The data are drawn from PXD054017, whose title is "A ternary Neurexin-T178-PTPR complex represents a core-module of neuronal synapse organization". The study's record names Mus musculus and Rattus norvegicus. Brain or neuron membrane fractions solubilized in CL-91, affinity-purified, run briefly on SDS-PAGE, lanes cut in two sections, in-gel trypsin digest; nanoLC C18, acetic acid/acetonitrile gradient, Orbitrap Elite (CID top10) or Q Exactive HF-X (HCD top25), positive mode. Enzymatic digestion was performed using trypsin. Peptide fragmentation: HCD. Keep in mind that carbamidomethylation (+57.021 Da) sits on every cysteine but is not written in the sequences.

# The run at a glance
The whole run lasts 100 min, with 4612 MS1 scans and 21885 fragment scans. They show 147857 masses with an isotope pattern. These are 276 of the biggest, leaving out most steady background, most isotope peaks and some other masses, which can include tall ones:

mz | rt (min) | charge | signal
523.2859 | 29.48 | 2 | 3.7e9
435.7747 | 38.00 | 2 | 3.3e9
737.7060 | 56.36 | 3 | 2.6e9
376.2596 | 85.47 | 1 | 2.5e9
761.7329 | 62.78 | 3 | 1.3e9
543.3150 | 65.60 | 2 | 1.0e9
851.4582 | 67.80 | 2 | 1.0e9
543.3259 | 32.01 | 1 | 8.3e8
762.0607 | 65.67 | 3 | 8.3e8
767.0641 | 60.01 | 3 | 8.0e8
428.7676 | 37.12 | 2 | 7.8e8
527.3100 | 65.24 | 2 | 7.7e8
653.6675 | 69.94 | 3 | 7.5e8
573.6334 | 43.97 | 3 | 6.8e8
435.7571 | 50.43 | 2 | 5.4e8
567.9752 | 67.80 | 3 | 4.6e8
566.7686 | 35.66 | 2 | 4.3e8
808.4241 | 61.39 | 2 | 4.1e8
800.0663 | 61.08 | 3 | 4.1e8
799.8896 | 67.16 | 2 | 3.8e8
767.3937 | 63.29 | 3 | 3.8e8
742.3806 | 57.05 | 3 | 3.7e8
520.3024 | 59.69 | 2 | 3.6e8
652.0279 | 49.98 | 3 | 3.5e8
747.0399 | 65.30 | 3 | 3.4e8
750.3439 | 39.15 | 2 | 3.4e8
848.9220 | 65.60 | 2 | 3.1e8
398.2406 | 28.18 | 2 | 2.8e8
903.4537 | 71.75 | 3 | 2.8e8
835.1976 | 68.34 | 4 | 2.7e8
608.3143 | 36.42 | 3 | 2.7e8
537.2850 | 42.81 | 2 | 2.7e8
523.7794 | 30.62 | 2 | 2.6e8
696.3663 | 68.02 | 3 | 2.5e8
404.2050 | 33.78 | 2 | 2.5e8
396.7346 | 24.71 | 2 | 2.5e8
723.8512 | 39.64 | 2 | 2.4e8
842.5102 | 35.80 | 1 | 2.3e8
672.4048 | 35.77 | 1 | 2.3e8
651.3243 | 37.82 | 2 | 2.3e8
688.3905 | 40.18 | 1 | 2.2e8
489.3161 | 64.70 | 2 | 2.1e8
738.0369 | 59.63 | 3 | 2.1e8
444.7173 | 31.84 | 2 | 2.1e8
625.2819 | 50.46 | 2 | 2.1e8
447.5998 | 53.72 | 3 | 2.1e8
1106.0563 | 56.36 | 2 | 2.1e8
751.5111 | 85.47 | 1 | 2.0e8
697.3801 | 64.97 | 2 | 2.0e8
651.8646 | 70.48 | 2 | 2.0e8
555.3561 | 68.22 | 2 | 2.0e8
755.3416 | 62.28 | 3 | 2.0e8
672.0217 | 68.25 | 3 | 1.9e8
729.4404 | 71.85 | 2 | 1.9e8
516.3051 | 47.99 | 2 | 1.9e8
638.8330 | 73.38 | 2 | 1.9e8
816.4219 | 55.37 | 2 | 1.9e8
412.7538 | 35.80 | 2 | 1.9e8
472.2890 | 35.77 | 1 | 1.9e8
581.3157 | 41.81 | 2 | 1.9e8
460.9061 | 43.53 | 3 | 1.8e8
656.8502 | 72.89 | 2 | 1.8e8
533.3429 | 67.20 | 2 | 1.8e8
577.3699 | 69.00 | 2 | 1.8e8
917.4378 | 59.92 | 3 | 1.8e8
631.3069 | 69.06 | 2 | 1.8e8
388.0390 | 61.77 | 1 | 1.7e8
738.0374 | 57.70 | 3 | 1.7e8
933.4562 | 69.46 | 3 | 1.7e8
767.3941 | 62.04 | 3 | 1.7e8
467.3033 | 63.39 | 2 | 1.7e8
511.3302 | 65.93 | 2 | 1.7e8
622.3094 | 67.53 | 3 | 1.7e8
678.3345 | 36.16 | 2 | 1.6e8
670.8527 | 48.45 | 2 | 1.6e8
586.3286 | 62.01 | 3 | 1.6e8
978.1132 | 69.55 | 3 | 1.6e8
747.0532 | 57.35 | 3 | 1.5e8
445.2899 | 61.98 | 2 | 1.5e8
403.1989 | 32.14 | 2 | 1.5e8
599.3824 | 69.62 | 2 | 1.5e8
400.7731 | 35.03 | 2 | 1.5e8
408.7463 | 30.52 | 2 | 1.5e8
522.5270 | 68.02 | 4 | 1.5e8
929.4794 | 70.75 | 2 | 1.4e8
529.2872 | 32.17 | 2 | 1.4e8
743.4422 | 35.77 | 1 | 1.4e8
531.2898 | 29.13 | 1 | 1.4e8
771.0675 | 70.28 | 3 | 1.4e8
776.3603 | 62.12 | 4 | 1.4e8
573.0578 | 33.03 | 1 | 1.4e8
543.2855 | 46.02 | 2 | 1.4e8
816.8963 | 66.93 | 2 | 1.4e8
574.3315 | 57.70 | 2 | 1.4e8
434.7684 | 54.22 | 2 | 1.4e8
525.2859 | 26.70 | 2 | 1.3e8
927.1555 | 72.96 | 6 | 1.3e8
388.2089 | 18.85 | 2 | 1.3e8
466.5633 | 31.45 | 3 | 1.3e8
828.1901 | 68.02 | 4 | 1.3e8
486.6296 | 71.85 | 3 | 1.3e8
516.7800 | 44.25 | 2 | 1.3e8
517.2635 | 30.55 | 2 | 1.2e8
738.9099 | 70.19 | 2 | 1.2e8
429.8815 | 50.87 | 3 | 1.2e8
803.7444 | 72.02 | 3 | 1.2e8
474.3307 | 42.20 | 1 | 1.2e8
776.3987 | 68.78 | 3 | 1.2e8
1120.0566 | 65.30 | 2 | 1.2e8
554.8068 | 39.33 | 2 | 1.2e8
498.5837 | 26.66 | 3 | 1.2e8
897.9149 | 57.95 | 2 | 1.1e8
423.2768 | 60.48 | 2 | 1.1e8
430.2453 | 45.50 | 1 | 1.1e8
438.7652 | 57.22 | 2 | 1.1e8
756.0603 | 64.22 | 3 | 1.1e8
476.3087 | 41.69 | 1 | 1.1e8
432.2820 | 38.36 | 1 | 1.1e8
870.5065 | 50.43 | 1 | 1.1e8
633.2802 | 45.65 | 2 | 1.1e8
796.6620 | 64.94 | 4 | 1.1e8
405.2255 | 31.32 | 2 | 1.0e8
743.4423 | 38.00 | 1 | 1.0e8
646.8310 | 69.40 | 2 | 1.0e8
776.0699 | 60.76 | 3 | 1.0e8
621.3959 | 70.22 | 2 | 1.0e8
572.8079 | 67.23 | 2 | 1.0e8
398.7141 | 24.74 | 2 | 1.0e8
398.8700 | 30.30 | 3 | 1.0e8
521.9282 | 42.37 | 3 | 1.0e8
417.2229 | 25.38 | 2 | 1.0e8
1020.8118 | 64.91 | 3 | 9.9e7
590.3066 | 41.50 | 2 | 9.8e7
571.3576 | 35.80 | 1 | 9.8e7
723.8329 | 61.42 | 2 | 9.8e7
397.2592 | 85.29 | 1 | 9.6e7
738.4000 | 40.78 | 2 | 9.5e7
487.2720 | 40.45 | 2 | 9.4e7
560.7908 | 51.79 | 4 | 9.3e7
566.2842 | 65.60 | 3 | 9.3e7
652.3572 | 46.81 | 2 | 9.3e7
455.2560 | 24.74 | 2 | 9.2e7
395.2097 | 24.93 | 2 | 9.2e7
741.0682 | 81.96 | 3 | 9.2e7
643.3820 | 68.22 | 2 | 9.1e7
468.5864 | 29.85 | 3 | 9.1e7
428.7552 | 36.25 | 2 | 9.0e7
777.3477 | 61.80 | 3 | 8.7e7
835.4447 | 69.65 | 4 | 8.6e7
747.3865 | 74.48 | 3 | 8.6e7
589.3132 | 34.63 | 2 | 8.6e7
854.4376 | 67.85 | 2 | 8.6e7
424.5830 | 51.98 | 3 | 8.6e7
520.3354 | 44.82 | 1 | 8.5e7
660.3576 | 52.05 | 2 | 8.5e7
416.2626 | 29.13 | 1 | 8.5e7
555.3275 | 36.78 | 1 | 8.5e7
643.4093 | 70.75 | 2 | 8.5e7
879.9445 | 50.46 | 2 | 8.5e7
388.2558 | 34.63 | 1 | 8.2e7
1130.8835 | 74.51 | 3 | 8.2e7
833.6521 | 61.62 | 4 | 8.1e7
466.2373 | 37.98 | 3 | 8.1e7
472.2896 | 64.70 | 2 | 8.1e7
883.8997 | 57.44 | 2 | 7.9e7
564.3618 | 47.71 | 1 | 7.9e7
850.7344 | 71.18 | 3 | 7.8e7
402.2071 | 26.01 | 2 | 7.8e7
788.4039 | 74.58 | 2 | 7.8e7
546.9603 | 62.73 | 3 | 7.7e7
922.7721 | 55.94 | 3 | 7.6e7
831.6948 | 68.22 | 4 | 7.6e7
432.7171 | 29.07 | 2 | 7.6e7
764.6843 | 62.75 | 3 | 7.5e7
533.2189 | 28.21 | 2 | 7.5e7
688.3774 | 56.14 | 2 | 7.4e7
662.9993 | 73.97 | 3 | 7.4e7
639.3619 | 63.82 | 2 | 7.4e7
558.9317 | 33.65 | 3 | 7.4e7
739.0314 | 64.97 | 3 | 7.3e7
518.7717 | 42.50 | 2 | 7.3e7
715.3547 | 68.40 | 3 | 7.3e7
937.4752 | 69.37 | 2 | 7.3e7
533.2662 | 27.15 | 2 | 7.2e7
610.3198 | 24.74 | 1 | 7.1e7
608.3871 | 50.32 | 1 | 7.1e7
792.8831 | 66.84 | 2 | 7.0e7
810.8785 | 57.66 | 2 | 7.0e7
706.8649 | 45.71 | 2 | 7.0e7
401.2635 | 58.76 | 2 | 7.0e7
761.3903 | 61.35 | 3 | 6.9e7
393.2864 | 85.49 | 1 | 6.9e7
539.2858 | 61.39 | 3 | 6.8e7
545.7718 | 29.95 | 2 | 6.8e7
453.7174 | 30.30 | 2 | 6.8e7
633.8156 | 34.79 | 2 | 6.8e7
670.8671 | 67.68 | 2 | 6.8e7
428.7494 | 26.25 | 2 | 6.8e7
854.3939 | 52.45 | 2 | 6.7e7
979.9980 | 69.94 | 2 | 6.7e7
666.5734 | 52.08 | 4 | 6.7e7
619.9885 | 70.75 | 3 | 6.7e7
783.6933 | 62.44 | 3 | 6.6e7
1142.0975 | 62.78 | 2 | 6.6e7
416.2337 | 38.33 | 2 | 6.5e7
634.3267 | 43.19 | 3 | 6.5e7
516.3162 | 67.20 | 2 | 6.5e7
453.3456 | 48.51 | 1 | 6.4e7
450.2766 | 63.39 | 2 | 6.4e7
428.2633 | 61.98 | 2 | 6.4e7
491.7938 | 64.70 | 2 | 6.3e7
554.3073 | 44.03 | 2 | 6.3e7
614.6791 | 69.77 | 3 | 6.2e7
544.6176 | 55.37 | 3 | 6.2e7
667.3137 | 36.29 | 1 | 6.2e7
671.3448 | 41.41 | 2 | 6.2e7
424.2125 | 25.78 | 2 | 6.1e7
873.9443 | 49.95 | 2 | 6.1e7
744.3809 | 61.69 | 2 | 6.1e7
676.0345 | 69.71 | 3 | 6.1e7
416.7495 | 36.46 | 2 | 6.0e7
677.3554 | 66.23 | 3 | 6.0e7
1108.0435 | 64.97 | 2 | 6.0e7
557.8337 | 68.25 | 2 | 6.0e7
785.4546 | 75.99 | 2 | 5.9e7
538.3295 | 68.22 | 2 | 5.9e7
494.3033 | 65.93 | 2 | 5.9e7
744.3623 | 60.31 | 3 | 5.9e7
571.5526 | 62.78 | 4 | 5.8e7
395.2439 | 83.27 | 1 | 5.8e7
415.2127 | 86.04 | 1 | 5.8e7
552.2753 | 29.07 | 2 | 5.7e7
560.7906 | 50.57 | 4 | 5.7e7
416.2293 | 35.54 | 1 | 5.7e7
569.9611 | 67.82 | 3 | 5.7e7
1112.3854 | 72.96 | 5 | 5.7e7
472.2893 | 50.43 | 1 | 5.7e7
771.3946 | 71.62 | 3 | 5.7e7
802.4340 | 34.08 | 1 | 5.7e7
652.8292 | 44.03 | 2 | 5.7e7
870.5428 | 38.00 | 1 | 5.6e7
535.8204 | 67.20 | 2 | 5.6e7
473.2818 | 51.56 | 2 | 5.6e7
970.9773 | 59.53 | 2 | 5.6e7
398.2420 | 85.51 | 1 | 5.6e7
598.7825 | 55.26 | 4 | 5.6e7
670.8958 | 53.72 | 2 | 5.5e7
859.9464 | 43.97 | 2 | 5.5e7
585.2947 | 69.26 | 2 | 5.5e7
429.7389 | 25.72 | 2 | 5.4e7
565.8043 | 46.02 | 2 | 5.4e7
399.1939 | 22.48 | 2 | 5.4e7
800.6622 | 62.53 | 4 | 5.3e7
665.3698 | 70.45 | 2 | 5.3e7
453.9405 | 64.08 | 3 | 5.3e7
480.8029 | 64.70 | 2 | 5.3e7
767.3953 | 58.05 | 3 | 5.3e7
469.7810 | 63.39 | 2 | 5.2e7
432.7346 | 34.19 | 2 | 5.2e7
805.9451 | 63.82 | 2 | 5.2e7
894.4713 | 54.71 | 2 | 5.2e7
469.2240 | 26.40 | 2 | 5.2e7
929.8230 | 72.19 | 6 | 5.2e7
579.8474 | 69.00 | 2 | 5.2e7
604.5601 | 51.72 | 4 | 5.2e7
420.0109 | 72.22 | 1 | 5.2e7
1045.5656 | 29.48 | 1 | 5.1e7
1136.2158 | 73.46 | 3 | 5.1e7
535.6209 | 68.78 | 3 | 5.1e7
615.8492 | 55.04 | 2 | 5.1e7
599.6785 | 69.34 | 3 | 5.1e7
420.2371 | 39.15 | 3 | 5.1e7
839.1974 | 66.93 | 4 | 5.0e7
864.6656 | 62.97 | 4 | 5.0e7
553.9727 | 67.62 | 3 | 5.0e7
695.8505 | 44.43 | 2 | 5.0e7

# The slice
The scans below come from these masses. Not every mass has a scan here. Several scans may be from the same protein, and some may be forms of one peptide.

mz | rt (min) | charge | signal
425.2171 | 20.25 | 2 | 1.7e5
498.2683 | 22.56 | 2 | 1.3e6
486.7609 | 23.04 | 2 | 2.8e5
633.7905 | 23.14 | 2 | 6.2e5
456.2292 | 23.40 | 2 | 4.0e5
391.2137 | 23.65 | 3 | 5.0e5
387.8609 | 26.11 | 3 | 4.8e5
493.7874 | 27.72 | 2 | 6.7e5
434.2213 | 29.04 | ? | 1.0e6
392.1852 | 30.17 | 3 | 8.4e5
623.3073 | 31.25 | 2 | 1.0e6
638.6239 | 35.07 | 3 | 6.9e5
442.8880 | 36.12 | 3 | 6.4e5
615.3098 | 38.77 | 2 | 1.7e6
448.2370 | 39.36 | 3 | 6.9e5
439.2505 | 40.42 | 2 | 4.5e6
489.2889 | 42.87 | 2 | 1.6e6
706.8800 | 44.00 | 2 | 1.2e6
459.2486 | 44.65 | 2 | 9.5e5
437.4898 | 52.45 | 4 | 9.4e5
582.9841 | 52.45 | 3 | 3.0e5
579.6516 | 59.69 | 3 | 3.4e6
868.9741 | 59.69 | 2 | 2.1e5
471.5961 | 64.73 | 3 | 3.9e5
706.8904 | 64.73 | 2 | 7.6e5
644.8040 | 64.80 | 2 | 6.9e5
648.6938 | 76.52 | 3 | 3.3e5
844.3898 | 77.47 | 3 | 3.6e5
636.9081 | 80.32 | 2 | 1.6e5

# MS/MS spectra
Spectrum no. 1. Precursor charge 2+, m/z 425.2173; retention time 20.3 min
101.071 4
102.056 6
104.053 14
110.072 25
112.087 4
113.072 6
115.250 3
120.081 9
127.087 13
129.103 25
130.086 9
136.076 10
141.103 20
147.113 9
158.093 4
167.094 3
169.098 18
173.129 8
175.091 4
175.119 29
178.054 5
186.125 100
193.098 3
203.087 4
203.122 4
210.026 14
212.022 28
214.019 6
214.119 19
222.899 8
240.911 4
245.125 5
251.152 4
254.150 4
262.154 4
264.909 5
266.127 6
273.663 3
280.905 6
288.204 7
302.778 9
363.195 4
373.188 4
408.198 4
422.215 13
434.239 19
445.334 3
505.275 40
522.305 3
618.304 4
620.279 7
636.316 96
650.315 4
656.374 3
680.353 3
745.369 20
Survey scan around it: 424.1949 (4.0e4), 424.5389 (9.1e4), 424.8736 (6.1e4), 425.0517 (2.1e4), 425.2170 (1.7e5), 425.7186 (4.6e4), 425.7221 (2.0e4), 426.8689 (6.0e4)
Peptide call: NVMAATSR
Probability: 0.99
Assigned peaks: 175.119 = y1 | 262.154 = y2 | 434.239 = y4 | 505.275 = y5 | 636.316 = y6 | 214.119 = b2 | 158.093 = y1-NH3 | 245.125 = y2-NH3 | 618.304 = y6-H2O | 186.125 = a2 | 175.091 = int MA-CO | 203.087 = int MA | 104.053 = imm M | 112.087 = imm R-NH3

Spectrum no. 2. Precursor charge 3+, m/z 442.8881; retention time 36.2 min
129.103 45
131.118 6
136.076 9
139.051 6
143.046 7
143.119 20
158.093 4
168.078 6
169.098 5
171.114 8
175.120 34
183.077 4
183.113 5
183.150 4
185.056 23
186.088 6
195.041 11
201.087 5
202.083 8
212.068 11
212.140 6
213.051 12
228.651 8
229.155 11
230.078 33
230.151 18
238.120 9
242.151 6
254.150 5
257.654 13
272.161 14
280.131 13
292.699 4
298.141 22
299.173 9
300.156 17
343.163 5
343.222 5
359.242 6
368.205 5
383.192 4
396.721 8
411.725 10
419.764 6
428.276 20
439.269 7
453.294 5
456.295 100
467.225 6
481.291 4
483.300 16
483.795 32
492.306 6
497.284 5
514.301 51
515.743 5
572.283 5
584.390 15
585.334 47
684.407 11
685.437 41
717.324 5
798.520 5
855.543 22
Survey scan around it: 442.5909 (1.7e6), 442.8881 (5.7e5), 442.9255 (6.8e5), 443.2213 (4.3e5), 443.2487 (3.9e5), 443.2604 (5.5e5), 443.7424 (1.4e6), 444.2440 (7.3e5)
Peptide call: RPNLESYYER
Probability: 0.90
Assigned peaks: 175.120 = y1 | 467.225 = y3 | 717.324 = y5 | 368.205 = b3 | 481.291 = b4 | 158.093 = y1-NH3 | 453.294 = a4 | 136.076 = imm Y

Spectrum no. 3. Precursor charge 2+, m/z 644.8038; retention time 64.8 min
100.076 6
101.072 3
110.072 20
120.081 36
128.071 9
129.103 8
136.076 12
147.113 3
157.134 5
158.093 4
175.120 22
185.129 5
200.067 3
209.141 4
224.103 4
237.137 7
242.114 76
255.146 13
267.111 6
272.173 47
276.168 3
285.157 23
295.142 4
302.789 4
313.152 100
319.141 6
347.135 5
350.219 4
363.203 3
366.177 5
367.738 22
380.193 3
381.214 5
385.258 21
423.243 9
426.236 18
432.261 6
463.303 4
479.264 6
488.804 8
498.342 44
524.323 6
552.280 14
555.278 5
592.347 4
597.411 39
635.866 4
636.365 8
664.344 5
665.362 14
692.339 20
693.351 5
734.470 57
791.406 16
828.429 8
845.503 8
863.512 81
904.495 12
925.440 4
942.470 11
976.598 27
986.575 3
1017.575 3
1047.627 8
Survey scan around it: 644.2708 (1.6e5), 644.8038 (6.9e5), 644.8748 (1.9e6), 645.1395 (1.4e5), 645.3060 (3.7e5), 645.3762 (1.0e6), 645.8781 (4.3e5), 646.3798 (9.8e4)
Peptide call: [+27.9949]-GNFNYIEFTR
Probability: 0.70
Assigned peaks: 175.120 = y1 | 276.168 = y2 | 552.280 = y4 | 665.362 = y5 | 828.429 = y6 | 942.470 = y7 | 200.067 = b2 | 347.135 = b3 | 158.093 = y1-NH3 | 925.440 = y7-NH3 | 319.141 = a3 | 120.081 = imm F | 136.076 = imm Y

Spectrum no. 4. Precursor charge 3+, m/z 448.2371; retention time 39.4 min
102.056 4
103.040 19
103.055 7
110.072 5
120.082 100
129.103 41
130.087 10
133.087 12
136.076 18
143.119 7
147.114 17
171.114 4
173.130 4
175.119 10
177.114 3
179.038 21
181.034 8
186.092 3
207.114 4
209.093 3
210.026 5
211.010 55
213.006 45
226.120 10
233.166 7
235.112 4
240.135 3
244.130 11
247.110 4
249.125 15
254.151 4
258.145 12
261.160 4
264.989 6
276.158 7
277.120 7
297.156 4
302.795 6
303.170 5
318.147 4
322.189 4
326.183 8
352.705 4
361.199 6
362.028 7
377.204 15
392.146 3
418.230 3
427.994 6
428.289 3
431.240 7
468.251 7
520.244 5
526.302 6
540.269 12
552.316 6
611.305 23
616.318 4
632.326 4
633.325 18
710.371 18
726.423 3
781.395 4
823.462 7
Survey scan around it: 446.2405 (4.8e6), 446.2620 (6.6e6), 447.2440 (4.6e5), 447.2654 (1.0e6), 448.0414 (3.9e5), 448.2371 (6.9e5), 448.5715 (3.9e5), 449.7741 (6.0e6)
Peptide call: FEDKIVAYTEK
Probability: 0.99
Assigned peaks: 147.114 = y1 | 276.158 = y2 | 377.204 = y3 | 540.269 = y4 | 611.305 = y5 | 710.371 = y6 | 823.462 = y7 | 277.120 = b2 | 392.146 = b3 | 520.244 = b4 | 633.325 = b5 | 129.103 = y1-H2O | 130.087 = y1-NH3 | 258.145 = y2-H2O | 297.156 = y5-H2O 2+ | 249.125 = a2 | 143.119 = int VA-CO | 171.114 = int VA | 244.130 = int DK | 102.056 = imm E | 120.082 = imm F | 136.076 = imm Y

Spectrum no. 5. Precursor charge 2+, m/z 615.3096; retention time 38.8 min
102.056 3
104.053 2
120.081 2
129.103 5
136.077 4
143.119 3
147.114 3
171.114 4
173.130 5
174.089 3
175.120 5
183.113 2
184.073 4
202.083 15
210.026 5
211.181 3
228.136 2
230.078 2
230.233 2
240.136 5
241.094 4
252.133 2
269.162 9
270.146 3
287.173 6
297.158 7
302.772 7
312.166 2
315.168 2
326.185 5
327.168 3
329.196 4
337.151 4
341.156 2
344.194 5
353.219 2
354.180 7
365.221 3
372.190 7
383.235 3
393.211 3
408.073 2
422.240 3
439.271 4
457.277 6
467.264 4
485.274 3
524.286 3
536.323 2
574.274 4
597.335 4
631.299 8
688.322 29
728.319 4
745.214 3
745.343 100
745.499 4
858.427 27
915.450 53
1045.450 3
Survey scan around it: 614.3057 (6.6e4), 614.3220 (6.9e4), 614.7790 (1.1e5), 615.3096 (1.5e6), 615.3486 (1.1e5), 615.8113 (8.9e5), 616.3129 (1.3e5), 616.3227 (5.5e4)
Peptide call: GGSLGLGGGGGMGPR
Probability: 0.99
Assigned peaks: 175.120 = y1 | 329.196 = y3 | 574.274 = y6 | 631.299 = y7 | 688.322 = y8 | 745.343 = y9 | 858.427 = y10 | 915.450 = y11 | 202.083 = b3 | 315.168 = b4 | 372.190 = b5 | 485.274 = b6 | 312.166 = y3-NH3 | 728.319 = y9-NH3 | 184.073 = b3-H2O | 297.158 = b4-H2O | 354.180 = b5-H2O | 467.264 = b6-H2O | 524.286 = b7-H2O | 174.089 = a3 | 287.173 = a4 | 344.194 = a5 | 457.277 = a6 | 143.119 = int LG-CO | 171.114 = int LG | 228.136 = int GLG | 104.053 = imm M

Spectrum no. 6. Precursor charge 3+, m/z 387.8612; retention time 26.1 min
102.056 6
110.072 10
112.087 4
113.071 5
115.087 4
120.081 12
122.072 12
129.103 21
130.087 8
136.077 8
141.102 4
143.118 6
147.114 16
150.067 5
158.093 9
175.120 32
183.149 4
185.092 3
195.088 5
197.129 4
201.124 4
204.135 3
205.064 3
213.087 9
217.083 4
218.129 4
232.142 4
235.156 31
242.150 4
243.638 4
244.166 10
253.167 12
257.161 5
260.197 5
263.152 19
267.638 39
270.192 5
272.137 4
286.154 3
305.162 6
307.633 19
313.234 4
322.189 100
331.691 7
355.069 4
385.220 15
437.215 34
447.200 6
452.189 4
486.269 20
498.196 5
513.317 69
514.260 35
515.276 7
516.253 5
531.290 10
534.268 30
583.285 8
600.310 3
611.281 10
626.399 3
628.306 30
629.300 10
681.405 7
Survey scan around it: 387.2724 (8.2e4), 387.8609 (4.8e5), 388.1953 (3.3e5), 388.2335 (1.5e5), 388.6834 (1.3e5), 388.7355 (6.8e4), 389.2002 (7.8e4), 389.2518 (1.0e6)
Peptide call: LRDENPDFR
Probability: 0.99
Assigned peaks: 175.120 = y1 | 322.189 = y2 | 437.215 = y3 | 534.268 = y4 | 267.638 = y4 2+ | 270.192 = b2 | 385.220 = b3 | 514.260 = b4 | 628.306 = b5 | 158.093 = y1-NH3 | 305.162 = y2-NH3 | 516.253 = y4-H2O | 253.167 = b2-NH3 | 611.281 = b5-NH3 | 486.269 = a4 | 600.310 = a5 | 185.092 = int PD-CO | 213.087 = int PD | 272.137 = int RD | 102.056 = imm E | 112.087 = imm R-NH3 | 120.081 = imm F

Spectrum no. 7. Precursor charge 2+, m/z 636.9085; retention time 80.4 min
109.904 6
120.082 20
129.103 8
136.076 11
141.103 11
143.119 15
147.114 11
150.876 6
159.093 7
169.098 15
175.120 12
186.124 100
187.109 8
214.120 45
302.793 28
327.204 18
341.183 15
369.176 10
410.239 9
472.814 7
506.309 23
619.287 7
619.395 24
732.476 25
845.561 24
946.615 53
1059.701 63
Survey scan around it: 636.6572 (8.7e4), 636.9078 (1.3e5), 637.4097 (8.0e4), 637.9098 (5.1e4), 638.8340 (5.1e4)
Peptide call: NVLTLLLFIAR
Probability: 0.99
Assigned peaks: 175.120 = y1 | 506.309 = y4 | 619.395 = y5 | 732.476 = y6 | 845.561 = y7 | 946.615 = y8 | 1059.701 = y9 | 214.120 = b2 | 327.204 = b3 | 410.239 = b4-H2O | 186.124 = a2 | 120.082 = imm F

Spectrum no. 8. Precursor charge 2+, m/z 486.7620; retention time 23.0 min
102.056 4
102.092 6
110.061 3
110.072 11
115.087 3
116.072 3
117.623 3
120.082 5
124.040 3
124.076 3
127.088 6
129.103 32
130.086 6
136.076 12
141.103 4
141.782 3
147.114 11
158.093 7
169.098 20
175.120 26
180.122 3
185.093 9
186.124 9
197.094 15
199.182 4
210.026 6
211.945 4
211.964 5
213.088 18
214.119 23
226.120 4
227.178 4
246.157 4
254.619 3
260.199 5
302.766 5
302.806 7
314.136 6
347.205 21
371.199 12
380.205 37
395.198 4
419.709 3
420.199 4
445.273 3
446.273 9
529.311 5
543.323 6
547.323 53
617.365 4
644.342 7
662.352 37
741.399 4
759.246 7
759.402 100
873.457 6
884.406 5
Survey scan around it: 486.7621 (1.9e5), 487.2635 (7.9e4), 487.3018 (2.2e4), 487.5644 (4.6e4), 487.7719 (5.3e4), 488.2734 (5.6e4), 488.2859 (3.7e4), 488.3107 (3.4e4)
Peptide call: VNPDTVTAR
Probability: 0.99
Assigned peaks: 175.120 = y1 | 246.157 = y2 | 347.205 = y3 | 446.273 = y4 | 547.323 = y5 | 662.352 = y6 | 759.402 = y7 | 380.205 = y7 2+ | 214.119 = b2 | 158.093 = y1-NH3 | 529.311 = y5-H2O | 644.342 = y6-H2O | 741.399 = y7-H2O | 371.199 = y7-H2O 2+ | 197.094 = b2-NH3 | 186.124 = a2 | 185.093 = int PD-CO | 213.088 = int PD | 314.136 = int PDT

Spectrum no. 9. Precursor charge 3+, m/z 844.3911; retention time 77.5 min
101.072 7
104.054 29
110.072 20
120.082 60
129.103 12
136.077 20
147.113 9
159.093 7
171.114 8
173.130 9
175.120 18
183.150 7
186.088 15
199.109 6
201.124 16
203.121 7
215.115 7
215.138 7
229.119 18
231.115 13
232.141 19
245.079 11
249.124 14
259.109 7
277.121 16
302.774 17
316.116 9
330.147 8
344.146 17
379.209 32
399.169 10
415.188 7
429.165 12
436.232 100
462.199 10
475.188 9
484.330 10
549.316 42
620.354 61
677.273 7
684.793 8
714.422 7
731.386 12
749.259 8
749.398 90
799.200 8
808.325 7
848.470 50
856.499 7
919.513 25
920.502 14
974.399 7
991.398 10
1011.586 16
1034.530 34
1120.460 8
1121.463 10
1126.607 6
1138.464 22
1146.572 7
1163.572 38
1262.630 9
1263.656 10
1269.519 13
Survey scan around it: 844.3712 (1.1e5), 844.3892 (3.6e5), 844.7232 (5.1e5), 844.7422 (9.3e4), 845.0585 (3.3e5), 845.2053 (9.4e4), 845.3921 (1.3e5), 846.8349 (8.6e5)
Peptide call: EFANPTDDTFMVEDAVEAIGFGR
Probability: 0.99
Assigned peaks: 175.120 = y1 | 232.141 = y2 | 379.209 = y3 | 436.232 = y4 | 549.316 = y5 | 620.354 = y6 | 749.398 = y7 | 848.470 = y8 | 919.513 = y9 | 1034.530 = y10 | 1163.572 = y11 | 1262.630 = y12 | 277.121 = b2 | 462.199 = b4 | 991.398 = b9 | 1138.464 = b10 | 1269.519 = b11 | 215.115 = y2-NH3 | 731.386 = y7-H2O | 259.109 = b2-H2O | 330.147 = b3-H2O | 1120.460 = b10-H2O | 1121.463 = b10-NH3 | 249.124 = a2 | 171.114 = int AV | 186.088 = int AN | 199.109 = int PT | 201.124 = int VE-CO | 203.121 = int MV-CO | 229.119 = int VE | 231.115 = int MV | 245.079 = int ED | 316.116 = int EDA | 344.146 = int VED | 429.165 = int PTDD | 475.188 = int MVED | 104.054 = imm M | 120.082 = imm F

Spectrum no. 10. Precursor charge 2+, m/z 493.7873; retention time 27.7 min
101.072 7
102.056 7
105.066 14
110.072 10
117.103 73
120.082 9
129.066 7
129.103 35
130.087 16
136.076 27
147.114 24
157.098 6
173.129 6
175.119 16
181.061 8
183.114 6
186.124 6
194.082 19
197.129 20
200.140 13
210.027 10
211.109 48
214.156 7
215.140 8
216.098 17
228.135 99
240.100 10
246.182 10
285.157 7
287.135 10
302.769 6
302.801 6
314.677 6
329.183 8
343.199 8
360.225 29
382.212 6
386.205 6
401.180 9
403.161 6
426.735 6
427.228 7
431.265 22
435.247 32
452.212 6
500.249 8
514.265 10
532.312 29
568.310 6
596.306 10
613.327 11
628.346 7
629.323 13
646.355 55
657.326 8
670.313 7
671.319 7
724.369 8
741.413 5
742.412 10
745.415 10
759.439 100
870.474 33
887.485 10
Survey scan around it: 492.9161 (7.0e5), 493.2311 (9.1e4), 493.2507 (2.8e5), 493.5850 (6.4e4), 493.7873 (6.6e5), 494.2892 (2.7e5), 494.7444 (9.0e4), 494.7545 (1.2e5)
Peptide call: VQLNTANVK
Probability: 0.99
Assigned peaks: 147.114 = y1 | 246.182 = y2 | 360.225 = y3 | 431.265 = y4 | 532.312 = y5 | 646.355 = y6 | 759.439 = y7 | 228.135 = b2 | 129.103 = y1-H2O | 130.087 = y1-NH3 | 343.199 = y3-NH3 | 628.346 = y6-H2O | 629.323 = y6-NH3 | 314.677 = y6-H2O 2+ | 742.412 = y7-NH3 | 870.474 = y8-NH3 | 435.247 = y8-H2O 2+ | 211.109 = b2-NH3 | 724.369 = b7-NH3 | 200.140 = a2 | 216.098 = int NT | 285.157 = int ANV | 287.135 = int NTA | 329.183 = int LNT | 386.205 = int TANV | 401.180 = int NTAN | 101.072 = imm Q

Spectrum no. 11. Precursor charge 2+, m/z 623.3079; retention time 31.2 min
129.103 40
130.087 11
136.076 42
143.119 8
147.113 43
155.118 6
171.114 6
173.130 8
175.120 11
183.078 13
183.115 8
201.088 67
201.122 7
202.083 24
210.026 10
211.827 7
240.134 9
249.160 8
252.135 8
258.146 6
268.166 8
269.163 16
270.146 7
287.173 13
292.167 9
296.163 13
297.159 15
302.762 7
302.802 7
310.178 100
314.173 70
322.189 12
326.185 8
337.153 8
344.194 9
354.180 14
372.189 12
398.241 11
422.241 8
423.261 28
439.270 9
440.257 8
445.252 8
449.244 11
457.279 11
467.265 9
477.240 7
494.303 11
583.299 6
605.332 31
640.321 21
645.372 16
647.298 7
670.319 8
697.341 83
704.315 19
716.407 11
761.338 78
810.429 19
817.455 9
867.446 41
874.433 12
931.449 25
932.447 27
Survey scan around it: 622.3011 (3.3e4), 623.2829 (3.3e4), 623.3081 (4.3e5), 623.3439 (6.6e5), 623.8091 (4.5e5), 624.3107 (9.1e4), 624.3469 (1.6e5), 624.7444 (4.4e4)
Against scan 5, this peptide measures about 16.00 Da heavier. Shared peaks include that scan's b3, b5 and y1. Shifted by that mass: scan 5's y7 to 647.298, y8 to 704.315, y9 to 761.338, y10 to 874.433, y11 to 931.449.
Peptide call: GGSLGLGGGGGM[+15.9949]GPR
Probability: 0.99
Assigned peaks: 175.120 = y1 | 647.298 = y7 | 704.315 = y8 | 761.338 = y9 | 874.433 = y10 | 931.449 = y11 | 202.083 = b3 | 372.189 = b5 | 583.299 = y7-CH4SO | 640.321 = y8-CH4SO | 697.341 = y9-CH4SO | 810.429 = y10-CH4SO | 867.446 = y11-CH4SO | 297.159 = b4-H2O | 354.180 = b5-H2O | 467.265 = b6-H2O | 344.194 = a5 | 932.447 = y11 13C

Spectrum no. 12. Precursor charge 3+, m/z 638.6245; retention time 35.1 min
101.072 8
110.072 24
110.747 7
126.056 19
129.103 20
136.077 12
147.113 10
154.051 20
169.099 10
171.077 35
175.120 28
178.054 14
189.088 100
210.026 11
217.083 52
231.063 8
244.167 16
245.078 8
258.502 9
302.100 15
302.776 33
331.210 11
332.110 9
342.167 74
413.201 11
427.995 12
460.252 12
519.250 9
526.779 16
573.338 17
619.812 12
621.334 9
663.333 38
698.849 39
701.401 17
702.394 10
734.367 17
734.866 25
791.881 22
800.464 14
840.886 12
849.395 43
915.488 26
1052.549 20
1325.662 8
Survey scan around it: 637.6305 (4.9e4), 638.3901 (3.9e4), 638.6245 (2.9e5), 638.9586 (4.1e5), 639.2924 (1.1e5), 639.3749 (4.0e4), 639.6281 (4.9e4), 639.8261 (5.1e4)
Peptide call: SEDDAASGEHDVQIEGVR
Probability: 0.99
Assigned peaks: 175.120 = y1 | 331.210 = y3 | 460.252 = y4 | 573.338 = y5 | 701.401 = y6 | 800.464 = y7 | 915.488 = y8 | 1052.549 = y9 | 526.779 = y9 2+ | 619.812 = y11 2+ | 1325.662 = y12 | 663.333 = y12 2+ | 698.849 = y13 2+ | 734.367 = y14 2+ | 791.881 = y15 2+ | 849.395 = y16 2+ | 217.083 = b2 | 332.110 = b3 | 840.886 = y16-NH3 2+ | 189.088 = a2 | 231.063 = int DD | 245.078 = int ED | 302.100 = int DDA | 101.072 = imm Q | 110.072 = imm H | 734.866 = y14 2+ 13C

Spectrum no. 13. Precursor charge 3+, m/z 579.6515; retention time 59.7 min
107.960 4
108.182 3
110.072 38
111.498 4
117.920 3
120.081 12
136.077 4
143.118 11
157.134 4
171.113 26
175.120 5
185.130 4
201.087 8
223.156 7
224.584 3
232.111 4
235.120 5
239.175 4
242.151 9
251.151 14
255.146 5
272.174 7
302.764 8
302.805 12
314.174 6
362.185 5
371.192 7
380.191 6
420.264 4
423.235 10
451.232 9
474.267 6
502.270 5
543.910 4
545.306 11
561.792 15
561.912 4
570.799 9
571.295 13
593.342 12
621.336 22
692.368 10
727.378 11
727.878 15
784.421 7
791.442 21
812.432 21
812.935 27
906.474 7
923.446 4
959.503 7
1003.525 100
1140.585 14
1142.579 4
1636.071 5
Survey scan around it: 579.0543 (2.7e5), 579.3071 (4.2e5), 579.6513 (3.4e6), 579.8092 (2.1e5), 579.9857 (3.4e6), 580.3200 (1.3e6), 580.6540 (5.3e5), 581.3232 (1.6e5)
Peptide call: IGLAELHPDVFATTPR
Probability: 0.99
Assigned peaks: 175.120 = y1 | 272.174 = y2 | 474.267 = y4 | 545.306 = y5 | 692.368 = y6 | 791.442 = y7 | 906.474 = y8 | 1003.525 = y9 | 502.270 = y9 2+ | 1140.585 = y10 | 570.799 = y10 2+ | 727.378 = y13 2+ | 812.432 = y15 2+ | 171.113 = b2 | 255.146 = y2-NH3 | 561.792 = y10-H2O 2+ | 143.118 = a2 | 157.134 = int LA-CO | 185.130 = int LA | 201.087 = int AE | 223.156 = int LH-CO | 235.120 = int HP | 242.151 = int GLA | 251.151 = int LH | 314.174 = int LAE | 371.192 = int GLAE | 451.232 = int AELH | 110.072 = imm H | 120.081 = imm F | 727.878 = y13 2+ 13C | 812.935 = y15 2+ 13C

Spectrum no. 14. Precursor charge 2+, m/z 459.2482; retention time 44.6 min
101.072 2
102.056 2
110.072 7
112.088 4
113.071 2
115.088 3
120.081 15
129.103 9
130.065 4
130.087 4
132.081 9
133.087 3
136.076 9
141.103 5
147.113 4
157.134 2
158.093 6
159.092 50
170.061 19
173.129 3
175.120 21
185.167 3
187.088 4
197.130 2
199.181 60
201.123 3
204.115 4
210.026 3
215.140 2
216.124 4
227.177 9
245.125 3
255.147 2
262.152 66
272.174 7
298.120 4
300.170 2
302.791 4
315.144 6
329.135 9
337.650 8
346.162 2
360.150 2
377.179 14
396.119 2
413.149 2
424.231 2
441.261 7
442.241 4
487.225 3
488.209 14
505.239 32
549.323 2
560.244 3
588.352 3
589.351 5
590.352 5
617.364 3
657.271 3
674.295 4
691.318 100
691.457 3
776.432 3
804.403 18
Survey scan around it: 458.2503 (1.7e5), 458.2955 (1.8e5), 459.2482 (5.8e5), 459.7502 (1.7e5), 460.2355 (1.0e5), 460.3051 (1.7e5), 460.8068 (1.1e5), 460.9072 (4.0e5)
Peptide call: LLWQDSR
Probability: 0.99
Assigned peaks: 175.120 = y1 | 262.152 = y2 | 377.179 = y3 | 505.239 = y4 | 691.318 = y5 | 346.162 = y5 2+ | 804.403 = y6 | 227.177 = b2 | 158.093 = y1-NH3 | 245.125 = y2-NH3 | 360.150 = y3-NH3 | 487.225 = y4-H2O | 488.209 = y4-NH3 | 674.295 = y5-NH3 | 337.650 = y5-NH3 2+ | 199.181 = a2 | 300.170 = int LW | 315.144 = int WQ | 101.072 = imm Q | 112.088 = imm R-NH3 | 159.092 = imm W

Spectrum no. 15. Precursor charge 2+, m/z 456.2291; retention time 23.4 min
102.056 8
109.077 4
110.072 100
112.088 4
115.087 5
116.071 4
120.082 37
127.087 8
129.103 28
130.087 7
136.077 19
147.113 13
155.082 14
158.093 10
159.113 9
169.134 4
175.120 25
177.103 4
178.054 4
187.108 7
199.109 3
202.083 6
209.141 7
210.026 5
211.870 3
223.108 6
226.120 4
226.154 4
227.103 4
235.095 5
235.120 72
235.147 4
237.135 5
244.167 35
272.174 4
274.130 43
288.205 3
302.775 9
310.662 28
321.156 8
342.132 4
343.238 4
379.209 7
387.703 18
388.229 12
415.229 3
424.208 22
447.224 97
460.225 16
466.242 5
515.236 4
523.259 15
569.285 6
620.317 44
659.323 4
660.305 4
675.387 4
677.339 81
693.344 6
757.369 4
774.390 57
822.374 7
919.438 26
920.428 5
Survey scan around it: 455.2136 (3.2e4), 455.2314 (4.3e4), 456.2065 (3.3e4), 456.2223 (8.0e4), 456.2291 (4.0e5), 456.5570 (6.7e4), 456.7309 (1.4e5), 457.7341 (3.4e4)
Peptide call: HPGPGSFGR
Probability: 0.99
Assigned peaks: 175.120 = y1 | 379.209 = y3 | 466.242 = y4 | 523.259 = y5 | 620.317 = y6 | 310.662 = y6 2+ | 677.339 = y7 | 774.390 = y8 | 387.703 = y8 2+ | 235.120 = b2 | 158.093 = y1-NH3 | 659.323 = y7-H2O | 660.305 = y7-NH3 | 757.369 = y8-NH3 | 274.130 = b3-H2O | 515.236 = b6-H2O | 447.224 = parent-H2O 2+ | 127.087 = int PG-CO | 155.082 = int PG | 110.072 = imm H | 112.088 = imm R-NH3 | 120.082 = imm F

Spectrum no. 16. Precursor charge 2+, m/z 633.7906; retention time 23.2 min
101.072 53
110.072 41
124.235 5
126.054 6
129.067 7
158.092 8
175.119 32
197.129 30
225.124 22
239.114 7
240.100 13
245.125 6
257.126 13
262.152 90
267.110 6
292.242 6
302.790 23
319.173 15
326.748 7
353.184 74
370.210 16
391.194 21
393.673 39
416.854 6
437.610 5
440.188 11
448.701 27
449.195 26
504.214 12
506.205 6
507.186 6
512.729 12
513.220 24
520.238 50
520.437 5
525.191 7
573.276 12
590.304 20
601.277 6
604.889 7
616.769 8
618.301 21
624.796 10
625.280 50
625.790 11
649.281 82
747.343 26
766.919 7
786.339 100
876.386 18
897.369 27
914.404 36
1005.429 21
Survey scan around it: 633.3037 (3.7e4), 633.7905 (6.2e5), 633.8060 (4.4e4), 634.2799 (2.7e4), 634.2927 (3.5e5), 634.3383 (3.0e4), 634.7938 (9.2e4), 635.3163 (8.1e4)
Peptide call: [-17.0265]-QLQQHEEESR
Probability: 0.99
Assigned peaks: 175.119 = y1 | 262.152 = y2 | 391.194 = y3 | 520.238 = y4 | 649.281 = y5 | 786.339 = y6 | 393.673 = y6 2+ | 914.404 = y7 | 225.124 = b2 | 353.184 = b3 | 618.301 = b5 | 747.343 = b6 | 876.386 = b7 | 1005.429 = b8 | 158.092 = y1-NH3 | 245.125 = y2-NH3 | 897.369 = y7-NH3 | 448.701 = y7-H2O 2+ | 449.195 = y7-NH3 2+ | 512.729 = y8-H2O 2+ | 513.220 = y8-NH3 2+ | 601.277 = b5-NH3 | 197.129 = a2 | 590.304 = a5 | 625.280 = parent-NH3 2+ | 239.114 = int HE-CO | 257.126 = int QQ | 267.110 = int HE | 370.210 = int LQQ | 101.072 = imm Q | 110.072 = imm H

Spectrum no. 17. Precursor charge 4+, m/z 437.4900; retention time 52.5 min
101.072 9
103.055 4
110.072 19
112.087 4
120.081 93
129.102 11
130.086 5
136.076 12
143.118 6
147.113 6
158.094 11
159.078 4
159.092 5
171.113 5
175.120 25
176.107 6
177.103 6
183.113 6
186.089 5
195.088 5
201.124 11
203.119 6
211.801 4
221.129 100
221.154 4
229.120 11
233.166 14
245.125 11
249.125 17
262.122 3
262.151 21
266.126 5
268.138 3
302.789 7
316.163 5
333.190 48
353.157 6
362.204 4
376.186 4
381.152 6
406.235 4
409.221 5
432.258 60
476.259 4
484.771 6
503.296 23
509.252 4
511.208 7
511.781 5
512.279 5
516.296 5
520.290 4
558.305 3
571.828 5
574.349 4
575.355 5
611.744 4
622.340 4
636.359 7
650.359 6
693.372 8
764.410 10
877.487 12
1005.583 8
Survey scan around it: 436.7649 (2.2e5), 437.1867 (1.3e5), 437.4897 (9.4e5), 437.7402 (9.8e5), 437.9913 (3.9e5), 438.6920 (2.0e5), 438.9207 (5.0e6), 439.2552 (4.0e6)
Peptide call: TFLDAGHKLNFAVASR
Probability: 0.99
Assigned peaks: 175.120 = y1 | 262.151 = y2 | 333.190 = y3 | 432.258 = y4 | 503.296 = y5 | 650.359 = y6 | 764.410 = y7 | 877.487 = y8 | 1005.583 = y9 | 571.828 = y10 2+ | 693.372 = y13 2+ | 249.125 = b2 | 362.204 = b3 | 158.094 = y1-NH3 | 245.125 = y2-NH3 | 316.163 = y3-NH3 | 221.129 = a2 | 143.118 = int AV-CO | 159.078 = int AS | 171.113 = int AV | 195.088 = int GH | 201.124 = int LD-CO | 229.120 = int LD | 262.122 = int NF | 266.126 = int AGH | 376.186 = int FLD | 381.152 = int DAGH | 110.072 = imm H | 112.087 = imm R-NH3 | 120.081 = imm F

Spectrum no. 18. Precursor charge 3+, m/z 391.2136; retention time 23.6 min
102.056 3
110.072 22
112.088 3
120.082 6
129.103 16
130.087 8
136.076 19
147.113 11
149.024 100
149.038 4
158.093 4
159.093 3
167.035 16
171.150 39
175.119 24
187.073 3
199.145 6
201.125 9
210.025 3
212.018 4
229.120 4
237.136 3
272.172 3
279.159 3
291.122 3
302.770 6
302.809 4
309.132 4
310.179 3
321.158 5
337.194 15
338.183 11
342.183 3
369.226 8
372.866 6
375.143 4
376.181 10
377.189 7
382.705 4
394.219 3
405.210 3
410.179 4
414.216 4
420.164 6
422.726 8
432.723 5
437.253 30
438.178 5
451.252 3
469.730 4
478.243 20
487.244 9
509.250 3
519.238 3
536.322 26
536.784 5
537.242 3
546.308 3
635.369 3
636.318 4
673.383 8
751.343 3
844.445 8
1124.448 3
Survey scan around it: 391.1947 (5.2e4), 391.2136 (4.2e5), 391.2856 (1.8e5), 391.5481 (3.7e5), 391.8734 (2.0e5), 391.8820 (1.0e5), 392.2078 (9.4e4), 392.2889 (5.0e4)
Peptide call: VVEGNHVVYR
Probability: 0.99
Assigned peaks: 175.119 = y1 | 338.183 = y2 | 437.253 = y3 | 536.322 = y4 | 673.383 = y5 | 337.194 = y5 2+ | 394.219 = y6 2+ | 844.445 = y7 | 422.726 = y7 2+ | 487.244 = y8 2+ | 536.784 = y9 2+ | 199.145 = b2 | 636.318 = b6 | 158.093 = y1-NH3 | 321.158 = y2-NH3 | 414.216 = y7-NH3 2+ | 478.243 = y8-H2O 2+ | 310.179 = b3-H2O | 171.150 = a2 | 187.073 = int EG | 201.125 = int VE-CO | 229.120 = int VE | 237.136 = int HV | 309.132 = int GNH | 438.178 = int EGNH | 102.056 = imm E | 110.072 = imm H | 112.088 = imm R-NH3 | 136.076 = imm Y

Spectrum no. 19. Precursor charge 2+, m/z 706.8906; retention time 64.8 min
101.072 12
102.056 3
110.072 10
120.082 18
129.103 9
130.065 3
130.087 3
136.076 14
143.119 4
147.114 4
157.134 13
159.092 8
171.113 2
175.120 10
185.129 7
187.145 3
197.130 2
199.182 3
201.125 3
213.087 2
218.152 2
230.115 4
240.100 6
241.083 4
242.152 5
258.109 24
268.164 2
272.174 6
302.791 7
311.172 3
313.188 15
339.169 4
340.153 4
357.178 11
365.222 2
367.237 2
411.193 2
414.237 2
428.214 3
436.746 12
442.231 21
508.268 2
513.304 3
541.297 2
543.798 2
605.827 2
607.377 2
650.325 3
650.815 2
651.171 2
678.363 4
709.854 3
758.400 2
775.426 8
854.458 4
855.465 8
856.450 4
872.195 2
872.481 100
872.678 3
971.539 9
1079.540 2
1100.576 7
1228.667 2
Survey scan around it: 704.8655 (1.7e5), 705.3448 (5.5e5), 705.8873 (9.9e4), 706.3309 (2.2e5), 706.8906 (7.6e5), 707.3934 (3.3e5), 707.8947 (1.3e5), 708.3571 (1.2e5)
Peptide call: AIQEVPPGIFWR
Probability: 0.99
Assigned peaks: 175.120 = y1 | 508.268 = y3 | 678.363 = y5 | 775.426 = y6 | 872.481 = y7 | 436.746 = y7 2+ | 971.539 = y8 | 1100.576 = y9 | 1228.667 = y10 | 185.129 = b2 | 313.188 = b3 | 442.231 = b4 | 541.297 = b5 | 758.400 = y6-NH3 | 855.465 = y7-NH3 | 605.827 = y10-H2O 2+ | 157.134 = a2 | 414.237 = a4 | 513.304 = a5 | 143.119 = int GI-CO | 171.113 = int GI | 197.130 = int VP | 230.115 = int QE-CO | 240.100 = int QE-H2O | 242.152 = int IQ | 258.109 = int QE | 268.164 = int PGI | 339.169 = int QEV-H2O | 357.178 = int QEV | 101.072 = imm Q | 102.056 = imm E | 120.082 = imm F | 159.092 = imm W

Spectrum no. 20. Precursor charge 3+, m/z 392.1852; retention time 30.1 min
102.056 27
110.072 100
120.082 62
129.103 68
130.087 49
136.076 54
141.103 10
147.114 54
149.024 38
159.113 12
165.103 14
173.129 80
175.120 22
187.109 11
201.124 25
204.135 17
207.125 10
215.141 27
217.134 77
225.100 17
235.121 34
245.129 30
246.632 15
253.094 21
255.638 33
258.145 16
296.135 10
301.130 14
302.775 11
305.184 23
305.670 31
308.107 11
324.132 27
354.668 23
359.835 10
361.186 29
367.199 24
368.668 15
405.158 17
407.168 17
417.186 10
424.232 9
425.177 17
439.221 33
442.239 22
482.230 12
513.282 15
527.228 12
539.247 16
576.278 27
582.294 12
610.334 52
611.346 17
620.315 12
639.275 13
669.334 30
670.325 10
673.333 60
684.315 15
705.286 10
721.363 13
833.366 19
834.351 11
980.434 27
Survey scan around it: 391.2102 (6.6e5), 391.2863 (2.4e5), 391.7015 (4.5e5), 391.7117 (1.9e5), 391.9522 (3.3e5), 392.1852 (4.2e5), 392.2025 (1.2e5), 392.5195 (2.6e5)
Peptide call: PPFCPHYEK
Probability: 0.99
Assigned peaks: 147.114 = y1 | 439.221 = y3 | 576.278 = y4 | 673.333 = y5 | 833.366 = y6 | 417.186 = y6 2+ | 980.434 = y7 | 539.247 = y8 2+ | 359.835 = y8 3+ | 368.668 = b6 2+ | 129.103 = y1-H2O | 130.087 = y1-NH3 | 258.145 = y2-H2O | 405.158 = int PFC | 527.228 = int PHYE | 639.275 = int PFCPH | 102.056 = imm E | 110.072 = imm H | 120.082 = imm F | 136.076 = imm Y

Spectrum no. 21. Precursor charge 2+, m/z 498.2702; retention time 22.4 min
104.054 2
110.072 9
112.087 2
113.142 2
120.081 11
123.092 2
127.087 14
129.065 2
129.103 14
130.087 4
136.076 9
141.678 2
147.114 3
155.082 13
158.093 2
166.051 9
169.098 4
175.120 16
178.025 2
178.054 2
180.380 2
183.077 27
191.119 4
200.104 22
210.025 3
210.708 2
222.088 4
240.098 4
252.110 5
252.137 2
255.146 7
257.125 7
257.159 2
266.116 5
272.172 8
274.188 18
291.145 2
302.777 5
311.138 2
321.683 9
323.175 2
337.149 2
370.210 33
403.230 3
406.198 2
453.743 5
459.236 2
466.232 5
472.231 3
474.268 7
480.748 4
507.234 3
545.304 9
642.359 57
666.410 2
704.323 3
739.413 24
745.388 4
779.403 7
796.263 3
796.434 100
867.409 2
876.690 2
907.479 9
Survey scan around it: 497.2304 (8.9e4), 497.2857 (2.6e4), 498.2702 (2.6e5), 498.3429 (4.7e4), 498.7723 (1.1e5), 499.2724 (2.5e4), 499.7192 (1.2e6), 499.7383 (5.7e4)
Peptide call: AQGPPAAEVR
Probability: 0.99
Assigned peaks: 175.120 = y1 | 274.188 = y2 | 403.230 = y3 | 474.268 = y4 | 545.304 = y5 | 642.359 = y6 | 321.683 = y6 2+ | 739.413 = y7 | 370.210 = y7 2+ | 796.434 = y8 | 200.104 = b2 | 257.125 = b3 | 158.093 = y1-NH3 | 257.159 = y2-NH3 | 779.403 = y8-NH3 | 453.743 = y9-H2O 2+ | 183.077 = b2-NH3 | 240.098 = b3-NH3 | 337.149 = b4-NH3 | 127.087 = int GP-CO | 155.082 = int GP | 169.098 = int PA | 252.137 = int GPP | 323.175 = int GPPA | 466.232 = int PPAAE | 112.087 = imm R-NH3

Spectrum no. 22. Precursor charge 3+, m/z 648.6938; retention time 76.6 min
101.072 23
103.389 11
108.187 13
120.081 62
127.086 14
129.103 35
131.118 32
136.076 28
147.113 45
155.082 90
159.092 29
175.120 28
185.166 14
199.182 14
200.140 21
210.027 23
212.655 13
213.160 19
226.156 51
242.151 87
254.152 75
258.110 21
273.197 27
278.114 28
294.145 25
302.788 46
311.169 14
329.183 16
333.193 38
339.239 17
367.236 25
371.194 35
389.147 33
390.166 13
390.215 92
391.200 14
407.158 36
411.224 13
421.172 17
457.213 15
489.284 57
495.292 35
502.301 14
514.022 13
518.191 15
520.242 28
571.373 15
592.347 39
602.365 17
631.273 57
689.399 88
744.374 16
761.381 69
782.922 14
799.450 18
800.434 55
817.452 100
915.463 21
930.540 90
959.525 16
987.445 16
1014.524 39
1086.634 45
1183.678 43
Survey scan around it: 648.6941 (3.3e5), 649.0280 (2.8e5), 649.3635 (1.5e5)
Peptide call: LQEYNIPGVIQSLVGWK
Probability: 0.99
Assigned peaks: 147.113 = y1 | 333.193 = y2 | 390.215 = y3 | 489.284 = y4 | 602.365 = y5 | 689.399 = y6 | 817.452 = y7 | 930.540 = y8 | 1086.634 = y10 | 1183.678 = y11 | 592.347 = y11 2+ | 242.151 = b2 | 371.194 = b3 | 761.381 = b6 | 915.463 = b8 | 1014.524 = b9 | 129.103 = y1-H2O | 799.450 = y7-H2O | 800.434 = y7-NH3 | 631.273 = b5-NH3 | 127.086 = int PG-CO | 155.082 = int PG | 185.166 = int VI-CO | 213.160 = int VI | 254.152 = int PGV | 258.110 = int QE | 278.114 = int YN | 311.169 = int IQS-H2O | 329.183 = int IQS | 367.236 = int IPGV | 389.147 = int EYN-H2O | 391.200 = int YNI | 407.158 = int EYN | 421.172 = int QEY | 495.292 = int PGVIQ | 520.242 = int EYNI | 101.072 = imm Q | 136.076 = imm Y | 159.092 = imm W

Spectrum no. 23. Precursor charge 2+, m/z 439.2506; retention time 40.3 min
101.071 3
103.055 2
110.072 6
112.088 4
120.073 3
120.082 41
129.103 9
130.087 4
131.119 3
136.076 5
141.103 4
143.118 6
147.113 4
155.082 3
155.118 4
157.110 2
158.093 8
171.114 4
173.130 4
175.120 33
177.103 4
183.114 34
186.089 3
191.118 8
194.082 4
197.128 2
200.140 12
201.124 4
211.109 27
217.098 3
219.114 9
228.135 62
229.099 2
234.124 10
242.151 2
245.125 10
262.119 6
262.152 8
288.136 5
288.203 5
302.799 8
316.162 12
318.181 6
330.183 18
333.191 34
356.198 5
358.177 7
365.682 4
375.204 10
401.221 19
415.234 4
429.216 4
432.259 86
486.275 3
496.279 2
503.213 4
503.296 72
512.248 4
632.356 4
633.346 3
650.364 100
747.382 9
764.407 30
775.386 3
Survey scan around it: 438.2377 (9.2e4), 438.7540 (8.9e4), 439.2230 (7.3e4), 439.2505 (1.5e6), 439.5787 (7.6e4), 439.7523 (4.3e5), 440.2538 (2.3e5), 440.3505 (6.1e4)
Relative to scan 17, this peptide measures about 869.44 Da lighter. Shared peaks include scan 17's y1, y2, y3, y4, y5, y6 and y7.
Peptide call: LNFAVASR
Probability: 0.99
Assigned peaks: 175.120 = y1 | 262.152 = y2 | 333.191 = y3 | 432.259 = y4 | 503.296 = y5 | 650.364 = y6 | 764.407 = y7 | 228.135 = b2 | 375.204 = b3 | 157.110 = y1-H2O | 158.093 = y1-NH3 | 245.125 = y2-NH3 | 316.162 = y3-NH3 | 415.234 = y4-NH3 | 632.356 = y6-H2O | 747.382 = y7-NH3 | 211.109 = b2-NH3 | 358.177 = b3-NH3 | 429.216 = b4-NH3 | 200.140 = a2 | 143.118 = int AV-CO | 171.114 = int AV | 191.118 = int FA-CO | 219.114 = int FA | 234.124 = int NF-CO | 242.151 = int AVA | 262.119 = int NF | 318.181 = int FAV | 112.088 = imm R-NH3 | 120.082 = imm F

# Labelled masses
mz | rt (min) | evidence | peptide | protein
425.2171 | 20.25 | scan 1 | NVMAATSR | Mrpl4
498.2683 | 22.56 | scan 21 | AQGPPAAEVR | Gdap1
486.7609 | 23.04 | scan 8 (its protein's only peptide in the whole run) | VNPDTVTAR | Tmem74b (rests on one peptide)
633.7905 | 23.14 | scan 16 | [-17.0265]-QLQQHEEESR | Mrps31
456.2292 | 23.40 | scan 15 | HPGPGSFGR | Efnb3
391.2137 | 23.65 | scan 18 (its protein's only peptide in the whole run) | VVEGNHVVYR | Cyth3 (rests on one peptide)
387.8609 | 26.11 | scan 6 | LRDENPDFR | Far1
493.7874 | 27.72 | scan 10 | VQLNTANVK | Mrps31
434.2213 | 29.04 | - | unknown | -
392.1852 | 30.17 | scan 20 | PPFCPHYEK | Efnb3
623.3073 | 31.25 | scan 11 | GGSLGLGGGGGM[+15.9949]GPR | Efnb3
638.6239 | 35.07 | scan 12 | SEDDAASGEHDVQIEGVR | Svop
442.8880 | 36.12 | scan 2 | RPNLESYYER | Gdap1
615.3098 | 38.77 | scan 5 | GGSLGLGGGGGMGPR | Efnb3
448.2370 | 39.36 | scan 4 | FEDKIVAYTEK | Pdia3
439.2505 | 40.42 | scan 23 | LNFAVASR | Pdia3
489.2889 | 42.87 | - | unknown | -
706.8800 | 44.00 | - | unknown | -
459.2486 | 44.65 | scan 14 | LLWQDSR | Mrpl4
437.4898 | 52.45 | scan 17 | TFLDAGHKLNFAVASR | Pdia3
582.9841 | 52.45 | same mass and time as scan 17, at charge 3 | TFLDAGHKLNFAVASR | Pdia3
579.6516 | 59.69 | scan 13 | IGLAELHPDVFATTPR | Mrpl4
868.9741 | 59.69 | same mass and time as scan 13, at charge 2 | IGLAELHPDVFATTPR | Mrpl4
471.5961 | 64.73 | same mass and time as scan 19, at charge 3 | AIQEVPPGIFWR | Tenm3
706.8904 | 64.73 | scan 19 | AIQEVPPGIFWR | Tenm3
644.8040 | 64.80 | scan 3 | [+27.9949]-GNFNYIEFTR (uncertain) | Myl12b (or a close relative), if the peptide is right
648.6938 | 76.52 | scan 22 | LQEYNIPGVIQSLVGWK | Cds2
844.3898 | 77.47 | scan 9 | EFANPTDDTFMVEDAVEAIGFGR | Svop
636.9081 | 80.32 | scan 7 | NVLTLLLFIAR | Svop

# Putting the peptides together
- Scans 1, 13 and 14: 3 peptides of Large ribosomal subunit protein uL4m (Mrpl4, A6JNM9, Rattus norvegicus). These scans cover residues 77-92, 237-244 and 281-287 of its 302 residues.
- Scans 2 and 21: 2 peptides of Ganglioside-induced differentiation-associated protein 1 (Gdap1, D4A5X7, Rattus norvegicus). These scans cover residues 80-89 and 337-346 of its 422 residues.
- Scans 4, 17 and 23: 3 peptides of Protein disulfide-isomerase A3 (Pdia3, P11598, Rattus norvegicus). These scans cover residues 215-225 and 289-304 of its 505 residues.
- Scans 5, 11, 15 and 20: 3 peptides of Ephrin-B3 (Efnb3, O35393, Mus musculus). These scans cover residues 263-286 and 305-313 of its 340 residues.
- Scans 7, 9 and 12: 3 peptides of Synaptic vesicle 2-related protein (Svop, Q9Z2I7, Rattus norvegicus). These scans cover residues 25-42, 59-81 and 424-434 of its 548 residues.
- Scans 10 and 16: 2 peptides of Small ribosomal subunit protein mS31 (Mrps31, B0BN56, Rattus norvegicus). These scans cover residues 99-107 and 171-180 of its 387 residues.